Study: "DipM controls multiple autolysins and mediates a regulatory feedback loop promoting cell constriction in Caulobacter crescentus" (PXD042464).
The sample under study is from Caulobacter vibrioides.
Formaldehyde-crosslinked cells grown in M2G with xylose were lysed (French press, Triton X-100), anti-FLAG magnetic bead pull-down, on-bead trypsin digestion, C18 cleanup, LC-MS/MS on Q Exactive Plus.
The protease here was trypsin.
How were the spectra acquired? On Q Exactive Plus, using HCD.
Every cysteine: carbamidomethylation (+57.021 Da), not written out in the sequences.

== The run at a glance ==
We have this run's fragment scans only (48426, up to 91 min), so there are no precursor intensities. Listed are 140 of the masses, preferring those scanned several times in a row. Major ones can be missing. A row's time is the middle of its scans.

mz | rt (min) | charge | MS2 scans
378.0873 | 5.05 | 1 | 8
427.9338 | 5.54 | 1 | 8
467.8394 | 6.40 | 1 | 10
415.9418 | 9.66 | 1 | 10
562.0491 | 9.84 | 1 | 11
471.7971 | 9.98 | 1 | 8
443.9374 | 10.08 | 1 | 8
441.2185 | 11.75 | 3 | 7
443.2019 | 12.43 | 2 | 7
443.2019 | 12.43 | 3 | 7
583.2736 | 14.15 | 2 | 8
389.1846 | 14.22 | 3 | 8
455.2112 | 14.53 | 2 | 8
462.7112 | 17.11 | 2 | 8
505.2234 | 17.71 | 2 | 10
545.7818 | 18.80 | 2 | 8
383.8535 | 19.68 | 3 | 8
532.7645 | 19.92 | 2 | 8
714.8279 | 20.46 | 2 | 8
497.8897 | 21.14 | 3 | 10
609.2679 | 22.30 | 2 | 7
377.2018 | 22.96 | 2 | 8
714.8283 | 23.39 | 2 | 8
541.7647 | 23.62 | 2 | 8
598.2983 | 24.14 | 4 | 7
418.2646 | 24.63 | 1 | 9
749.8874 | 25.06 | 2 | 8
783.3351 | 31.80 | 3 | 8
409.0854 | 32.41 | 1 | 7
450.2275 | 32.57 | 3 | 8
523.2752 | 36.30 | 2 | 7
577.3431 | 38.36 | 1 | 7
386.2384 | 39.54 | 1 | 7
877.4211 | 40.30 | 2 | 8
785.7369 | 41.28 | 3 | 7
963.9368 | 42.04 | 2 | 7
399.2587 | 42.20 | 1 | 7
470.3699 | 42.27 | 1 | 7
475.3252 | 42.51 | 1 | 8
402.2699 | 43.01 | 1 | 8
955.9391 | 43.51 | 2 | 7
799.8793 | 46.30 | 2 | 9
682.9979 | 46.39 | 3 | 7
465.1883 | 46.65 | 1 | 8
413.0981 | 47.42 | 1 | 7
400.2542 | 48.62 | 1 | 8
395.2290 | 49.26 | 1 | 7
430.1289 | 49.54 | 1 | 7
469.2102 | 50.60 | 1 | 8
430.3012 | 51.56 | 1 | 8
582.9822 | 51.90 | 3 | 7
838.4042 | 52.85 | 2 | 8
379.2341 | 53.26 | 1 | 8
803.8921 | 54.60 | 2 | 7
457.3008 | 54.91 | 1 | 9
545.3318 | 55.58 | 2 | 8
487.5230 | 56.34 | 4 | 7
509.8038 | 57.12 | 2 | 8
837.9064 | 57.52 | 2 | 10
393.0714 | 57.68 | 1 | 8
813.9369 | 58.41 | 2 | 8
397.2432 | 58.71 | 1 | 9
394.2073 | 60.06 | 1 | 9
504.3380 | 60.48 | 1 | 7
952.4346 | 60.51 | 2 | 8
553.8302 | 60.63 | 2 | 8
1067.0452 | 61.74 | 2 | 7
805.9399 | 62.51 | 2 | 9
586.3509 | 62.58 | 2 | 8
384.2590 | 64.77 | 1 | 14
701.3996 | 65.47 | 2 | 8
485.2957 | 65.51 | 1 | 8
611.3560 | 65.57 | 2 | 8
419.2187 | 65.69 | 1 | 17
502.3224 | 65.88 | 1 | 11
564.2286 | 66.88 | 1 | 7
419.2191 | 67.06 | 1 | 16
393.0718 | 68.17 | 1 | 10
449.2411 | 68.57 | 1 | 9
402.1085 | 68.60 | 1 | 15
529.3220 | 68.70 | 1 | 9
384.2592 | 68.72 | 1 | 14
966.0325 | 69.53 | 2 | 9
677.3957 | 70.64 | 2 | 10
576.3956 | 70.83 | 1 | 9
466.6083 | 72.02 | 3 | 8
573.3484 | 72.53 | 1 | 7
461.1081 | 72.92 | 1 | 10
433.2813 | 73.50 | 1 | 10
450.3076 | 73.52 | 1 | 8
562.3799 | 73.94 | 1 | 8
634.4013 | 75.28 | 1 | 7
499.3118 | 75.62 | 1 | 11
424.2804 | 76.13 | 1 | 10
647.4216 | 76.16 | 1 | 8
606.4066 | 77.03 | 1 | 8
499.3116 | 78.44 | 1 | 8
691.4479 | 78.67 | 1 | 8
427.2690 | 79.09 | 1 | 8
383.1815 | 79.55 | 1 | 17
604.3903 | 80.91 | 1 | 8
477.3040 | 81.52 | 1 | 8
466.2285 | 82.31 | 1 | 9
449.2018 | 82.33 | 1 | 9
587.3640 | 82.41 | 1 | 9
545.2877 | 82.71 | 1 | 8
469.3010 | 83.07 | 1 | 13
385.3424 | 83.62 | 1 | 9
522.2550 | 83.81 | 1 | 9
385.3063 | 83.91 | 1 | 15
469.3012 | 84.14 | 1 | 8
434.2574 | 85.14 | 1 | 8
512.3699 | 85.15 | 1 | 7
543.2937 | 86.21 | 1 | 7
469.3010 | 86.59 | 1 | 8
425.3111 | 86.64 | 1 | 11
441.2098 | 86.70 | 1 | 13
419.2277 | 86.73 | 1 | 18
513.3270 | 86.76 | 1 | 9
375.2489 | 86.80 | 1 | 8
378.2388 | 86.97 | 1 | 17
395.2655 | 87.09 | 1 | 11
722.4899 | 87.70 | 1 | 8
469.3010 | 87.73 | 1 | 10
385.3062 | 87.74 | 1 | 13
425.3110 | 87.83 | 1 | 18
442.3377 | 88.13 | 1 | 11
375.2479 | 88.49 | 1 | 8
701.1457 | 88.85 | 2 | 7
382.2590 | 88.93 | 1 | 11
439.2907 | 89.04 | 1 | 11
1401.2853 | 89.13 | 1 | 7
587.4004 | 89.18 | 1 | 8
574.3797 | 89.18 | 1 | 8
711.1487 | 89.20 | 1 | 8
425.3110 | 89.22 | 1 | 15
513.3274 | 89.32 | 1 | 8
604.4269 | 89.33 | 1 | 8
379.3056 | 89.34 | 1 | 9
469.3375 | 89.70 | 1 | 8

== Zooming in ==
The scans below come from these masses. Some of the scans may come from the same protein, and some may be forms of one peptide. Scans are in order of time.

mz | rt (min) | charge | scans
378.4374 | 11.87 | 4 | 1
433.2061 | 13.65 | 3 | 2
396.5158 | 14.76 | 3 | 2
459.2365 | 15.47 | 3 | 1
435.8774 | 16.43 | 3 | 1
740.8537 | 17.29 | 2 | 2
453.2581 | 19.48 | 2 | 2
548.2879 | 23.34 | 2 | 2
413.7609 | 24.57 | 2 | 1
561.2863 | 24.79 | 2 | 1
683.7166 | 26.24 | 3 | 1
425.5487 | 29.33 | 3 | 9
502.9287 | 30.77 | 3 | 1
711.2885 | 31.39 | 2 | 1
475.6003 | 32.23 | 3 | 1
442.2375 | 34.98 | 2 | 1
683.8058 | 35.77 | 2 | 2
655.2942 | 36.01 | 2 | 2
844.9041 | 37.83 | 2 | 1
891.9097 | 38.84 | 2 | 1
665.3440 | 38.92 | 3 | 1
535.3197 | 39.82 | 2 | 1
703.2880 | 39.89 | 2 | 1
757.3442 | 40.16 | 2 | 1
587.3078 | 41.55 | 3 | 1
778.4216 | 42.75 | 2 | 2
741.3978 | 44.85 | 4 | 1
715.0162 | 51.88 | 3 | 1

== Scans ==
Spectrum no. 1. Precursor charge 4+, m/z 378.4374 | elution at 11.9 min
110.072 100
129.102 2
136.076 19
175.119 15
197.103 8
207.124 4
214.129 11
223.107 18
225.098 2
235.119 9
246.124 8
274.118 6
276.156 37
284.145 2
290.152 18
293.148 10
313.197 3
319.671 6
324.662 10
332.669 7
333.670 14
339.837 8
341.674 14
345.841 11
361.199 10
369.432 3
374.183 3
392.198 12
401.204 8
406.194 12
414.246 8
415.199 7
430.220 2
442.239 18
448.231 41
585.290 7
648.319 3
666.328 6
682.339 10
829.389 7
Suggested sequence: GRVEHSYPHSWR
Reliability: 0.99
Protein: Isoleucine--tRNA ligase (ileS, Q9AAA5)
Fragment matches: 110.072 imm H, 136.076 imm Y, 175.119 y1, 197.103 b2-NH3, 207.124 internal PH-CO, 214.129 b2, 225.098 internal HS, 235.119 internal PH, 246.124 internal SW-CO, 274.118 internal SW, 284.145 y4-H2O++, 290.152 b5++, 293.148 y4++, 313.197 b3, 324.662 b6-H2O++, 332.669 y5-H2O++, 333.670 b6++, 341.674 y5++, 361.199 y2, 374.183 p-NH3++++, 406.194 b7-H2O++, 414.246 a4, 415.199 b7++, 430.220 y3-H2O, 442.239 b4, 448.231 y3, 585.290 y4, 648.319 b6-H2O, 666.328 b6, 682.339 y5, 829.389 b7

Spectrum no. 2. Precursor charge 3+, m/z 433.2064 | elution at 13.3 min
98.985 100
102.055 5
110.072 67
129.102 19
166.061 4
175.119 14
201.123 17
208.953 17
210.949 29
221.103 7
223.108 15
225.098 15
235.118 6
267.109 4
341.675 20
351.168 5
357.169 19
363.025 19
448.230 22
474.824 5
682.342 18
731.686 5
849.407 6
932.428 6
Compared with scan 1, the neutral mass is about 213.12 Da lighter. Shared peaks include that scan's y1, y3, y5 and y5++.
Suggested sequence: VEHSYPHSWR
Reliability: 0.99
Protein: Isoleucine--tRNA ligase (ileS, Q9AAA5)
Fragment matches: 102.055 imm E, 110.072 imm H, 175.119 y1, 201.123 a2, 225.098 internal HS, 235.118 internal PH, 267.109 internal EH, 341.675 y5++, 357.169 b6++, 448.230 y3, 682.342 y5

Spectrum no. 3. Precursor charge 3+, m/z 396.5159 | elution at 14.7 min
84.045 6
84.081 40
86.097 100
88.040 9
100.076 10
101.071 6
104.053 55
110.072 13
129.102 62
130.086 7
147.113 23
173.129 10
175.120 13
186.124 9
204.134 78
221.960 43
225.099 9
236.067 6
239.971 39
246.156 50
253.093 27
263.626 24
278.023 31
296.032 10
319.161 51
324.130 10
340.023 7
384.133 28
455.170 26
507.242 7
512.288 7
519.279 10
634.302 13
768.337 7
Suggested sequence: MDHAVDSLDGK
Reliability: 0.99
Protein: Isoleucine--tRNA ligase (ileS, Q9AAA5)
Fragment matches: 84.081 imm K-NH3, 86.097 imm L/I, 88.040 imm D, 104.053 imm M, 110.072 imm H, 129.102 y1-H2O, 130.086 y1-NH3, 147.113 y1, 186.124 y2-H2O, 204.134 y2, 225.099 internal DH-CO, 253.093 internal DH, 319.161 y3, 324.130 internal DHA, 384.133 b3, 455.170 b4, 519.279 y5, 634.302 y6

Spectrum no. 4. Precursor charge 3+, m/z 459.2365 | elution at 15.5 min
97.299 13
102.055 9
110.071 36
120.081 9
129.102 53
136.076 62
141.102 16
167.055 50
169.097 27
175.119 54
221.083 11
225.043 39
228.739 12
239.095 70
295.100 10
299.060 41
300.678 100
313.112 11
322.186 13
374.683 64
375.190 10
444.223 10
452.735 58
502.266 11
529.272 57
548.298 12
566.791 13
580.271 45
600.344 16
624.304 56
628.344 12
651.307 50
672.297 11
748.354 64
Suggested sequence: RKDEVPAEEFR
Reliability: 0.95
Protein: Isoleucine--tRNA ligase (ileS, Q9AAA5)
Fragment matches: 102.055 imm E, 120.081 imm F, 175.119 y1, 322.186 y2, 374.683 y6++, 529.272 b4, 580.271 y4, 600.344 a5, 628.344 b5, 651.307 y5, 748.354 y6

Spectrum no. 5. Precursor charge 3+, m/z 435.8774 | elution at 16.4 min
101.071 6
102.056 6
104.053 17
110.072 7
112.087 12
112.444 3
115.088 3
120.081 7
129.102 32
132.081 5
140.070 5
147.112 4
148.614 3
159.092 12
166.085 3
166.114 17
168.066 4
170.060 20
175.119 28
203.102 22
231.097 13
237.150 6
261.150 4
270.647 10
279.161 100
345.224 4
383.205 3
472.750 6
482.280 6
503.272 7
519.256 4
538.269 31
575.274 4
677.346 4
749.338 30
Suggested sequence: TEMGGELDAARR
Reliability: 0.90
Protein: Heat-inducible transcription repressor HrcA (hrcA, B8GXP3)
Fragment matches: 102.056 imm E, 104.053 imm M, 112.087 imm R-NH3, 166.114 y2++, 175.119 y1, 203.102 a2, 231.097 b2, 237.150 y4++, 472.750 y9++, 538.269 y10++

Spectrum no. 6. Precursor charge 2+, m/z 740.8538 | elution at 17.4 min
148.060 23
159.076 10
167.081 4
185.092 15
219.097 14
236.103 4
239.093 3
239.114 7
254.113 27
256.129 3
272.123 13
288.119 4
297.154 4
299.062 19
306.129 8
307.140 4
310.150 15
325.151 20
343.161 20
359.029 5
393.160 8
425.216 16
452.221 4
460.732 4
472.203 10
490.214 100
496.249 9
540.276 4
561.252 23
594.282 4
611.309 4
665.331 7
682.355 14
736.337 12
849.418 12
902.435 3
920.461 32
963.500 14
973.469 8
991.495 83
Suggested sequence: RAM[Oxidation]DYDPAVRDR
Reliability: 0.25
Other contenders: something else, 0.75
Protein: AtzE family amidohydrolase (CCNA_02696, A0A0H3CAH9), if the peptide is right
Fragment matches: 472.203 b4-H2O, 490.214 b4, 496.249 y8++, 973.469 y8-H2O, 991.495 y8

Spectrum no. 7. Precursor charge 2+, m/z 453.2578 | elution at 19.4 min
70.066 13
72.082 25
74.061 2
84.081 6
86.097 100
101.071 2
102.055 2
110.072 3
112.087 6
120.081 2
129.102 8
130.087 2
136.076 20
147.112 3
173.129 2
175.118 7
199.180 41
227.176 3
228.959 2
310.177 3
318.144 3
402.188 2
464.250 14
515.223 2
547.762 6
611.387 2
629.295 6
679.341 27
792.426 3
Suggested sequence: LIGGTPGYK
Reliability: 0.99
Protein: Uncharacterized protein (CCNA_00636, A0A0H3C692)
Fragment matches: 70.066 imm P, 74.061 imm T, 84.081 imm K-NH3, 86.097 imm L/I, 129.102 y1-H2O, 130.087 y1-NH3, 136.076 imm Y, 147.112 y1, 199.180 a2, 227.176 b2, 310.177 y2, 318.144 internal PGY, 464.250 y4, 679.341 y7, 792.426 y8

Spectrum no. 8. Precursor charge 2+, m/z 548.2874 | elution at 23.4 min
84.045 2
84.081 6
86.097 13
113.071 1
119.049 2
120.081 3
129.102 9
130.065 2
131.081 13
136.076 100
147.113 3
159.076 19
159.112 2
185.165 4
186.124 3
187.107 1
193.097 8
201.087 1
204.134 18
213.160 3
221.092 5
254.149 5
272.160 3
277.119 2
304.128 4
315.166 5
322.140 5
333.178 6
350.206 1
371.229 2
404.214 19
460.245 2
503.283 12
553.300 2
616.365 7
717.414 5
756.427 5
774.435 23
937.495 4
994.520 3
Suggested sequence: TGYGTLVAEGK
Reliability: 0.99
Protein: Succinyl-CoA:3-ketoacid-coenzyme A transferase subunit A (CCNA_00206, A0A0H3C5D7)
Fragment matches: 84.045 imm E-H2O, 84.081 imm K-NH3, 86.097 imm L/I, 129.102 y1-H2O, 131.081 a2, 136.076 imm Y, 147.113 y1, 159.076 b2, 185.165 internal LV-CO, 186.124 y2-H2O, 187.107 y2-NH3, 193.097 internal GY-CO, 201.087 internal AE, 204.134 y2, 213.160 internal LV, 221.092 internal GY, 254.149 internal GTL-H2O, 272.160 internal GTL, 304.128 b3-H2O, 315.166 y3-H2O, 322.140 b3, 333.178 y3, 350.206 y7-H2O++, 371.229 internal GTLV, 404.214 y4, 460.245 y9-H2O++, 503.283 y5, 616.365 y6, 717.414 y7, 756.427 y8-H2O, 774.435 y8, 937.495 y9, 994.520 y10

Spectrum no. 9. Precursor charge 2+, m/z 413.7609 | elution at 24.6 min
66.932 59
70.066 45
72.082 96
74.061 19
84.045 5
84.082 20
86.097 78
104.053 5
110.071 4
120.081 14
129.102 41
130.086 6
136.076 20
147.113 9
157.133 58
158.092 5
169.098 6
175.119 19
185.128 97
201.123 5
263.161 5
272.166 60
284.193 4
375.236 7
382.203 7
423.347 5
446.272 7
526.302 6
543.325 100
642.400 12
Suggested sequence: ALVPATVR
Reliability: 0.99
Protein: DUF1232 domain-containing protein (CCNA_00122, A0A0H3C3T9)
Fragment matches: 70.066 imm P, 72.082 imm V, 74.061 imm T, 86.097 imm L/I, 157.133 a2, 158.092 y1-NH3, 169.098 internal PA, 175.119 y1, 185.128 b2, 201.123 internal TV, 263.161 y5-H2O++, 272.166 y5++, 375.236 y3, 446.272 y4, 526.302 y5-NH3, 543.325 y5

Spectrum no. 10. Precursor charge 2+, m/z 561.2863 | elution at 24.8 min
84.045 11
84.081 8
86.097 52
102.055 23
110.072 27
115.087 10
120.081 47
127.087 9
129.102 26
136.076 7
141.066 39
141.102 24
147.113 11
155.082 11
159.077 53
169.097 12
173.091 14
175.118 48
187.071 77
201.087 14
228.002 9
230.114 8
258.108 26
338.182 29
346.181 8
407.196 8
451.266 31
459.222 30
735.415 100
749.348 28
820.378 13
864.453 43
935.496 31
Suggested sequence: ADAEGNLIYR
Reliability: 0.90
Protein: Succinyl-CoA:3-ketoacid-coenzyme A transferase subunit A (CCNA_00206, A0A0H3C5D7)
Fragment matches: 84.045 imm E-H2O, 86.097 imm L/I, 102.055 imm E, 136.076 imm Y, 159.077 a2, 173.091 internal AE-CO, 175.118 y1, 187.071 b2, 201.087 internal AE, 230.114 a3, 258.108 b3, 338.182 y2, 451.266 y3, 735.415 y6, 864.453 y7, 935.496 y8

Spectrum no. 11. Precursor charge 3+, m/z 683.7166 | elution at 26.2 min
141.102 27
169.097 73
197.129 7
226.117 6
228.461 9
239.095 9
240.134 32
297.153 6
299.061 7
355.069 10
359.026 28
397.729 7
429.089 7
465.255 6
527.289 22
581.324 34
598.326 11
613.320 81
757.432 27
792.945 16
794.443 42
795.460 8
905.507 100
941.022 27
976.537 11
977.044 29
Suggested sequence: unassigned

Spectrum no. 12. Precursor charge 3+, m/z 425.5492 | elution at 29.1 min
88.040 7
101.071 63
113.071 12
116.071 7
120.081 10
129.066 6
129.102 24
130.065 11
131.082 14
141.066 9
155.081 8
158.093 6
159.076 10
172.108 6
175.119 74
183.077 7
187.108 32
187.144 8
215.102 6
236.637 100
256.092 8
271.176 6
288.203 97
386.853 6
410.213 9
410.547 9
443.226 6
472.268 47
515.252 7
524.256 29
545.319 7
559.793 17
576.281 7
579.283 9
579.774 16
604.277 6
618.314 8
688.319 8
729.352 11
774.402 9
Suggested sequence: VGADHM[Oxidation]GRFIR
Reliability: 0.85
Other contenders: something else, 0.15
Protein: 5-dehydro-2-deoxygluconokinase IolC (iolC, A0A0H3C6B4)
Fragment matches: 88.040 imm D, 120.081 imm F, 129.102 a2, 158.093 y1-NH3, 175.119 y1, 271.176 y2-NH3, 288.203 y2, 515.252 y8-H2O++, 524.256 y8++, 579.283 y10-H2O++, 579.774 y10-NH3++

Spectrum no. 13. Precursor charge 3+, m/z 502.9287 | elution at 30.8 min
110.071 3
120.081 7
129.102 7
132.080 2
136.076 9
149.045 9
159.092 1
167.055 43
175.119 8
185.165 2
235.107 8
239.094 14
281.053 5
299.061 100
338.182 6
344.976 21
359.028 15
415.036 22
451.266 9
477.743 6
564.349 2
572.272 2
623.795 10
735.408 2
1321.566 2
Relative to scan 10, the neutral mass is about 385.21 Da heavier. Shared peaks include scan 10's y1, y2, y3 and y6.
Suggested sequence: AWKADAEGNLIYR
Reliability: 0.90
Protein: Succinyl-CoA:3-ketoacid-coenzyme A transferase subunit A (CCNA_00206, A0A0H3C5D7)
Fragment matches: 136.076 imm Y, 159.092 imm W, 175.119 y1, 338.182 y2, 451.266 y3, 564.349 y4, 735.408 y6

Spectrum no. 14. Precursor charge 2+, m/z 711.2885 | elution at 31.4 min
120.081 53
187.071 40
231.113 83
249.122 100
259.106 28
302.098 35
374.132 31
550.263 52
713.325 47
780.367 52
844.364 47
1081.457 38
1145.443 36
Suggested sequence: EFDGEMYVM[Oxidation]ER
Reliability: 0.90
Protein: Succinyl-CoA:3-ketoacid-coenzyme A transferase subunit A (CCNA_00206, A0A0H3C5D7)
Fragment matches: 120.081 imm F, 187.071 internal GE, 249.122 a2, 259.106 b2-H2O, 302.098 internal DGE, 374.132 b3-H2O, 550.263 y4, 713.325 y5, 780.367 y6-CH4SO, 844.364 y6, 1081.457 y9-CH4SO, 1145.443 y9

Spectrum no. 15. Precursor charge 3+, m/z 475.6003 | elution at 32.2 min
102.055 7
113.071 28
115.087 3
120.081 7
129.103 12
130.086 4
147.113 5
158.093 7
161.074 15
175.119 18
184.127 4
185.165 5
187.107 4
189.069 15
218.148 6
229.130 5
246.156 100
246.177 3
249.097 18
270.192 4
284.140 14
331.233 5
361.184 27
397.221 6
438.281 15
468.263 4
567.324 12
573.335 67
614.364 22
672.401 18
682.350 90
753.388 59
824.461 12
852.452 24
Suggested sequence: RLPAEDAVVLDAR
Reliability: 0.99
Protein: Cobyric acid synthase (cobQ, A0A0H3C8A6)
Fragment matches: 102.055 imm E, 158.093 y1-NH3, 175.119 y1, 184.127 b3++, 229.130 y2-NH3, 246.156 y2, 270.192 b2, 361.184 y3, 438.281 b4, 567.324 b5, 573.335 y5, 672.401 y6, 682.350 b6, 753.388 b7, 824.461 a8, 852.452 b8

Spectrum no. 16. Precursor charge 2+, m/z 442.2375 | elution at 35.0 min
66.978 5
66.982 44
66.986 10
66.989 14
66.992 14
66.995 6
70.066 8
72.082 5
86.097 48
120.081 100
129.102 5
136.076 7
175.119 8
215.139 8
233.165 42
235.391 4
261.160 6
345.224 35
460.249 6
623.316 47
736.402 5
Suggested sequence: IFYDVAR
Reliability: 0.95
Protein: 5-dehydro-2-deoxygluconokinase IolC (iolC, A0A0H3C6B4)
Fragment matches: 72.082 imm V, 86.097 imm L/I, 120.081 imm F, 136.076 imm Y, 175.119 y1, 233.165 a2, 261.160 b2, 345.224 y3, 460.249 y4, 623.316 y5

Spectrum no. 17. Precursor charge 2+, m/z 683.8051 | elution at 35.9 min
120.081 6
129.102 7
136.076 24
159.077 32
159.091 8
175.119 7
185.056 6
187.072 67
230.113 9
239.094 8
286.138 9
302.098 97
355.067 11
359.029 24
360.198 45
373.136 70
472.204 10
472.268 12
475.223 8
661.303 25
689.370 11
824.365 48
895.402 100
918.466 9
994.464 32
Suggested sequence: DADAVAYWDAGRG
Reliability: 0.99
Protein: Isoleucine--tRNA ligase (ileS, Q9AAA5)
Fragment matches: 136.076 imm Y, 159.077 a2, 159.091 imm W, 187.072 b2, 286.138 internal DAV, 302.098 b3, 360.198 y4, 373.136 b4, 472.204 b5, 475.223 y5, 661.303 y6, 824.365 y7, 895.402 y8, 994.464 y9

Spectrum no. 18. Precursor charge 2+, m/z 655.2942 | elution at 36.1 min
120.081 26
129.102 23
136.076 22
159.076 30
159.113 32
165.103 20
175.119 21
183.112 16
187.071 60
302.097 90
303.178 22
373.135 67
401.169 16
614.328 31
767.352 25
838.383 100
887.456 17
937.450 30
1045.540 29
Relative to scan 17, this peptide measures about 57.02 Da lighter. Recurring here: that scan's b2, b3 and b4. Moved by the same mass: scan 17's y4 to 303.178 (y3 here), y7 to 767.352 (y6 here), y8 to 838.383 (y7 here), y9 to 937.450 (y8 here).
Suggested sequence: DADAVAYWDAGR
Reliability: 0.99
Protein: Isoleucine--tRNA ligase (ileS, Q9AAA5)
Fragment matches: 136.076 imm Y, 159.076 a2, 175.119 y1, 187.071 b2, 302.097 b3, 303.178 y3, 373.135 b4, 767.352 y6, 838.383 y7, 937.450 y8

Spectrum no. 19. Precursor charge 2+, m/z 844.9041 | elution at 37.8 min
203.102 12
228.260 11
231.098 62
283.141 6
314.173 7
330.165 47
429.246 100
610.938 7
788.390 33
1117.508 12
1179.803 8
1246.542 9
Suggested sequence: TEVLEAEEPFDPGQK
Reliability: 0.90
Protein: Adenylosuccinate lyase (CCNA_02572, A0A0H3CCG5)
Fragment matches: 203.102 a2, 231.098 b2, 283.141 internal PGQ, 314.173 internal LEA, 330.165 b3, 429.246 y4, 788.390 y7, 1117.508 y10, 1246.542 y11

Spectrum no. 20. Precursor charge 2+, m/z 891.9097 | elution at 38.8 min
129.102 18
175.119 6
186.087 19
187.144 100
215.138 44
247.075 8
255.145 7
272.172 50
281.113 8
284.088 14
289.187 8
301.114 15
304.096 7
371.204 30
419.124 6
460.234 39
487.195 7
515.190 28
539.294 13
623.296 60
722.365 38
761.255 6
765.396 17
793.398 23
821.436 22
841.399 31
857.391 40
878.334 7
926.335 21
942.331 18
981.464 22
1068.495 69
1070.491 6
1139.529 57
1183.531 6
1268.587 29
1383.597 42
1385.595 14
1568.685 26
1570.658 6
Suggested sequence: TLGQDEASCVVYGMPR
Reliability: 0.99
Protein: Protein-glutamate methylesterase/protein-glutamine glutaminase 1 (cheB1, O87717)
Fragment matches: 175.119 y1, 186.087 internal GQ, 187.144 a2, 215.138 b2, 255.145 y2-NH3, 272.172 y2, 301.114 internal GQD, 460.234 y4, 623.296 y5, 722.365 y6, 821.436 y7, 981.464 y8, 1068.495 y9, 1139.529 y10, 1268.587 y11, 1383.597 y12, 1568.685 y14
Probably co-isolated: KGGGAPAGGGM[Oxidation]PGGMGDMDF [z=2] - 281.113 y2, 371.204 b5, 539.294 b7, 857.391 b11, 926.335 y9

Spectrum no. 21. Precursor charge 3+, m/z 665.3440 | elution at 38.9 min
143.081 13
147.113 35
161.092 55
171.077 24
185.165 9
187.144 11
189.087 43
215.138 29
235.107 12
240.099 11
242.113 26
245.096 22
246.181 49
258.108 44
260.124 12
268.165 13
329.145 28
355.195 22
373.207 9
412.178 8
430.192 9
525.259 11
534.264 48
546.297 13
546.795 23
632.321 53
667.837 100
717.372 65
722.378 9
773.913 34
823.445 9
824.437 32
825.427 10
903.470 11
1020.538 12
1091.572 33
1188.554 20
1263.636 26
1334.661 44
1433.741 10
Suggested sequence: TSSATLVAGDAGAFRVDEVK
Reliability: 0.99
Protein: Isoleucine--tRNA ligase (ileS, Q9AAA5)
Fragment matches: 147.113 y1, 161.092 a2, 171.077 b2-H2O, 187.144 internal TL-CO, 189.087 b2, 215.138 internal TL, 242.113 internal SAT-H2O, 246.181 y2, 258.108 b3-H2O, 260.124 internal SAT, 329.145 b4-H2O, 373.207 y6++, 430.192 b5-H2O, 546.297 y10++, 632.321 y12++, 667.837 y13++, 717.372 y14++, 773.913 y15++, 824.437 y16++, 903.470 y18++, 1020.538 y9, 1091.572 y10, 1263.636 y12, 1334.661 y13, 1433.741 y14

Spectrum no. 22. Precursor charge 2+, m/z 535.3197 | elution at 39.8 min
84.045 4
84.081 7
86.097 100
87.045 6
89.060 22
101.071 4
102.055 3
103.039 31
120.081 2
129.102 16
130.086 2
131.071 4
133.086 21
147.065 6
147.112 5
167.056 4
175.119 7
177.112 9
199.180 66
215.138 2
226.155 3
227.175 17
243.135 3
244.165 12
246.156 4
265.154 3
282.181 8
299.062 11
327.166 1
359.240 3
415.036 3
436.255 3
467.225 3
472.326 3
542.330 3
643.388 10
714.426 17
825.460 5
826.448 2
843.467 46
Suggested sequence: LIEAGNLLAR
Reliability: 0.99
Protein: Isoleucine--tRNA ligase (ileS, Q9AAA5)
Fragment matches: 84.045 imm E-H2O, 86.097 imm L/I, 102.055 imm E, 175.119 y1, 199.180 a2, 215.138 internal IE-CO, 227.175 b2, 243.135 internal IE, 246.156 y2, 359.240 y3, 472.326 y4, 643.388 y6, 714.426 y7, 825.460 y8-H2O, 826.448 y8-NH3, 843.467 y8

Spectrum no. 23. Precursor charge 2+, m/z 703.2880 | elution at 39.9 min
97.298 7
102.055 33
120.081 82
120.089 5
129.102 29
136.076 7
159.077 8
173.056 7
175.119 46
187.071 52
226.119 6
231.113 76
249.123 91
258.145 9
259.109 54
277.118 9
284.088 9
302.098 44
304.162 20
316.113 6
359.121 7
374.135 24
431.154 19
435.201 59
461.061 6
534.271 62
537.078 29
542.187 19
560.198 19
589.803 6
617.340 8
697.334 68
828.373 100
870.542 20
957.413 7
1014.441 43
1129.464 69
Relative to scan 14, the neutral mass is about 16.00 Da lighter. Moved by the same mass: scan 14's y4 to 534.271, y5 to 697.334, y6 to 828.373, y9 to 1129.464.
Suggested sequence: EFDGEMYVMER
Reliability: 0.90
Protein: Succinyl-CoA:3-ketoacid-coenzyme A transferase subunit A (CCNA_00206, A0A0H3C5D7)
Fragment matches: 102.055 a1, 120.081 imm F, 136.076 imm Y, 159.077 internal GE-CO, 173.056 internal DG, 175.119 y1, 187.071 internal GE, 249.123 a2, 259.109 b2-H2O, 277.118 b2, 284.088 internal DGE-H2O, 302.098 internal DGE, 304.162 y2, 374.135 b3-H2O, 431.154 b4-H2O, 435.201 y3, 534.271 y4, 560.198 b5-H2O, 697.334 y5, 828.373 y6, 957.413 y7, 1014.441 y8, 1129.464 y9

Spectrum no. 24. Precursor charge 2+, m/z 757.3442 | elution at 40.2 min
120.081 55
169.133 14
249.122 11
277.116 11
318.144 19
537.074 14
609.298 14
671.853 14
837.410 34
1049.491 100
Suggested sequence: STFEPDLDAYAER
Reliability: 0.90
Protein: DUF1491 domain-containing protein (CCNA_01118, A0A0H3C766)
Fragment matches: 120.081 imm F, 249.122 internal TF, 277.116 internal FE, 318.144 b3-H2O, 609.298 y5, 837.410 y7, 1049.491 y9

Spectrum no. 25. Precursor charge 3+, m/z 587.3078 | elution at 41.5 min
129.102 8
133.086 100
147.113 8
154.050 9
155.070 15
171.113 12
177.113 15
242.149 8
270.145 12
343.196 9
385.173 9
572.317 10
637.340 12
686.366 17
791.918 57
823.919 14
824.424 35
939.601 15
Suggested sequence: IGAM[Oxidation]VETRPDWLISR
Reliability: 0.90
Protein: Isoleucine--tRNA ligase (ileS, Q9AAA5)
Fragment matches: 171.113 b2, 242.149 b3, 572.317 y9++, 686.366 y11++, 791.918 y14-CH4SO++, 823.919 y14++

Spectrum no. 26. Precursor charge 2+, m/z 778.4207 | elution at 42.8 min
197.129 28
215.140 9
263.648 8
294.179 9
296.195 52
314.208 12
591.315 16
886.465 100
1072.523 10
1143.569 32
Suggested sequence: ITVVADAPPTPAEFK
Reliability: 0.99
Protein: Uncharacterized protein (CCNA_00636, A0A0H3C692)
Fragment matches: 197.129 b2-H2O, 215.140 b2, 294.179 y2, 296.195 b3-H2O, 314.208 b3, 591.315 y5, 886.465 y8, 1072.523 y10, 1143.569 y11

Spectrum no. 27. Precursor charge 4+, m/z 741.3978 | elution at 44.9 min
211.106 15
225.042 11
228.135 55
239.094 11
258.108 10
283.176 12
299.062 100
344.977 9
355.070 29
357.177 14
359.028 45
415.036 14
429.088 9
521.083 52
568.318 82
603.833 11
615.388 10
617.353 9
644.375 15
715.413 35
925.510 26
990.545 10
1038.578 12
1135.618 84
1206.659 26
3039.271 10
Suggested sequence: VQEASDGALLEPGKVYVAPGGATHLEVVR
Reliability: 0.90
Protein: Protein-glutamate methylesterase/protein-glutamine glutaminase 1 (cheB1, O87717)
Fragment matches: 211.106 b2-NH3, 228.135 b2, 258.108 internal QE, 283.176 internal PGK, 357.177 b3, 568.318 y11++, 603.833 y12++, 615.388 y5, 617.353 y18+++, 644.375 internal PGKVYV, 925.510 y18++, 1038.578 y10, 1135.618 y11, 1206.659 y12

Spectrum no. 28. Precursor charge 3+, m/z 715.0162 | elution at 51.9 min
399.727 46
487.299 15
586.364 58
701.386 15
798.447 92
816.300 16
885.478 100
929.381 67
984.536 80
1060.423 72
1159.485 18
Suggested sequence: HYPMGDDLMVVSPDVGGVVR
Reliability: 0.90
Protein: Ribose-phosphate pyrophosphokinase (prs, B8GZV1)
Fragment matches: 399.727 y8++, 487.299 y5, 586.364 y6, 701.386 y7, 798.447 y8, 816.300 b7, 885.478 y9, 929.381 b8, 984.536 y10, 1060.423 b9, 1159.485 b10

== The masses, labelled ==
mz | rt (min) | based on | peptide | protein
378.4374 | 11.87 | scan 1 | GRVEHSYPHSWR | ileS
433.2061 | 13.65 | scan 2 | VEHSYPHSWR | ileS
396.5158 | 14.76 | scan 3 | MDHAVDSLDGK | ileS
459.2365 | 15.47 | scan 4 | RKDEVPAEEFR | ileS
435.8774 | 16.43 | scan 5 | TEMGGELDAARR | hrcA
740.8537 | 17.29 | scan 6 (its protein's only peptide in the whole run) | RAM[Oxidation]DYDPAVRDR (only a guess) | AtzE family amidohydrolase (A0A0H3CAH9), if the peptide is right (rests on one peptide)
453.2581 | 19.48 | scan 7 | LIGGTPGYK | Uncharacterized protein (A0A0H3C692)
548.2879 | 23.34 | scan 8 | TGYGTLVAEGK | Succinyl-CoA:3-ketoacid-coenzyme A transferase subunit A (A0A0H3C5D7)
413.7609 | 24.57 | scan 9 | ALVPATVR | DUF1232 domain-containing protein (A0A0H3C3T9)
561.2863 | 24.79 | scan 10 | ADAEGNLIYR | Succinyl-CoA:3-ketoacid-coenzyme A transferase subunit A (A0A0H3C5D7)
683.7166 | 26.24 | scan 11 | unlabelled | -
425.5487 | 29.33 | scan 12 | VGADHM[Oxidation]GRFIR | iolC
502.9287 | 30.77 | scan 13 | AWKADAEGNLIYR | Succinyl-CoA:3-ketoacid-coenzyme A transferase subunit A (A0A0H3C5D7)
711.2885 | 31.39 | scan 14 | EFDGEMYVM[Oxidation]ER | Succinyl-CoA:3-ketoacid-coenzyme A transferase subunit A (A0A0H3C5D7)
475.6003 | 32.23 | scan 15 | RLPAEDAVVLDAR | cobQ
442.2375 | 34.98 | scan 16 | IFYDVAR | iolC
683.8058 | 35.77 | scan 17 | DADAVAYWDAGRG | ileS
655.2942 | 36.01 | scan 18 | DADAVAYWDAGR | ileS
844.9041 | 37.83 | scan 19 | TEVLEAEEPFDPGQK | Adenylosuccinate lyase (A0A0H3CCG5)
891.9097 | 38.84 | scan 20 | TLGQDEASCVVYGMPR | cheB1
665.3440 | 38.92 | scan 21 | TSSATLVAGDAGAFRVDEVK | ileS
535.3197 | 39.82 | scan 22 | LIEAGNLLAR | ileS
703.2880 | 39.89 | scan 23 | EFDGEMYVMER | Succinyl-CoA:3-ketoacid-coenzyme A transferase subunit A (A0A0H3C5D7)
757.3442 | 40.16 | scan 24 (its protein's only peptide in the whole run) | STFEPDLDAYAER | DUF1491 domain-containing protein (A0A0H3C766) (rests on one peptide)
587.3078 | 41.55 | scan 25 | IGAM[Oxidation]VETRPDWLISR | ileS
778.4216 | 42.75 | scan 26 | ITVVADAPPTPAEFK | Uncharacterized protein (A0A0H3C692)
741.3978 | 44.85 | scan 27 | VQEASDGALLEPGKVYVAPGGATHLEVVR | cheB1
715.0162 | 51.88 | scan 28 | HYPMGDDLMVVSPDVGGVVR | prs

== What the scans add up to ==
- Scans 1, 2, 3, 4, 17, 18, 21, 22 and 25: 9 peptides of Isoleucine--tRNA ligase (ileS, Q9AAA5). These scans cover residues 128-138, 421-442, 459-469, 493-507, 901-920 and 957-969 of its 969 residues.
- Scans 7 and 26: 2 peptides of Uncharacterized protein (CCNA_00636, A0A0H3C692). These scans cover residues 158-166 and 214-228 of its 283 residues.
- Scans 8, 10, 13, 14 and 23: 4 peptides of Succinyl-CoA:3-ketoacid-coenzyme A transferase subunit A (CCNA_00206, A0A0H3C5D7). These scans cover residues 123-133, 137-147 and 158-170 of its 236 residues.
- Scans 12 and 16: 2 peptides of 5-dehydro-2-deoxygluconokinase IolC (iolC, A0A0H3C6B4). These scans cover residues 63-73 and 598-604 of its 642 residues.
- Scans 20 and 27: 2 peptides of Protein-glutamate methylesterase/protein-glutamine glutaminase 1 (cheB1, O87717). These scans cover residues 210-238 and 300-315 of its 344 residues.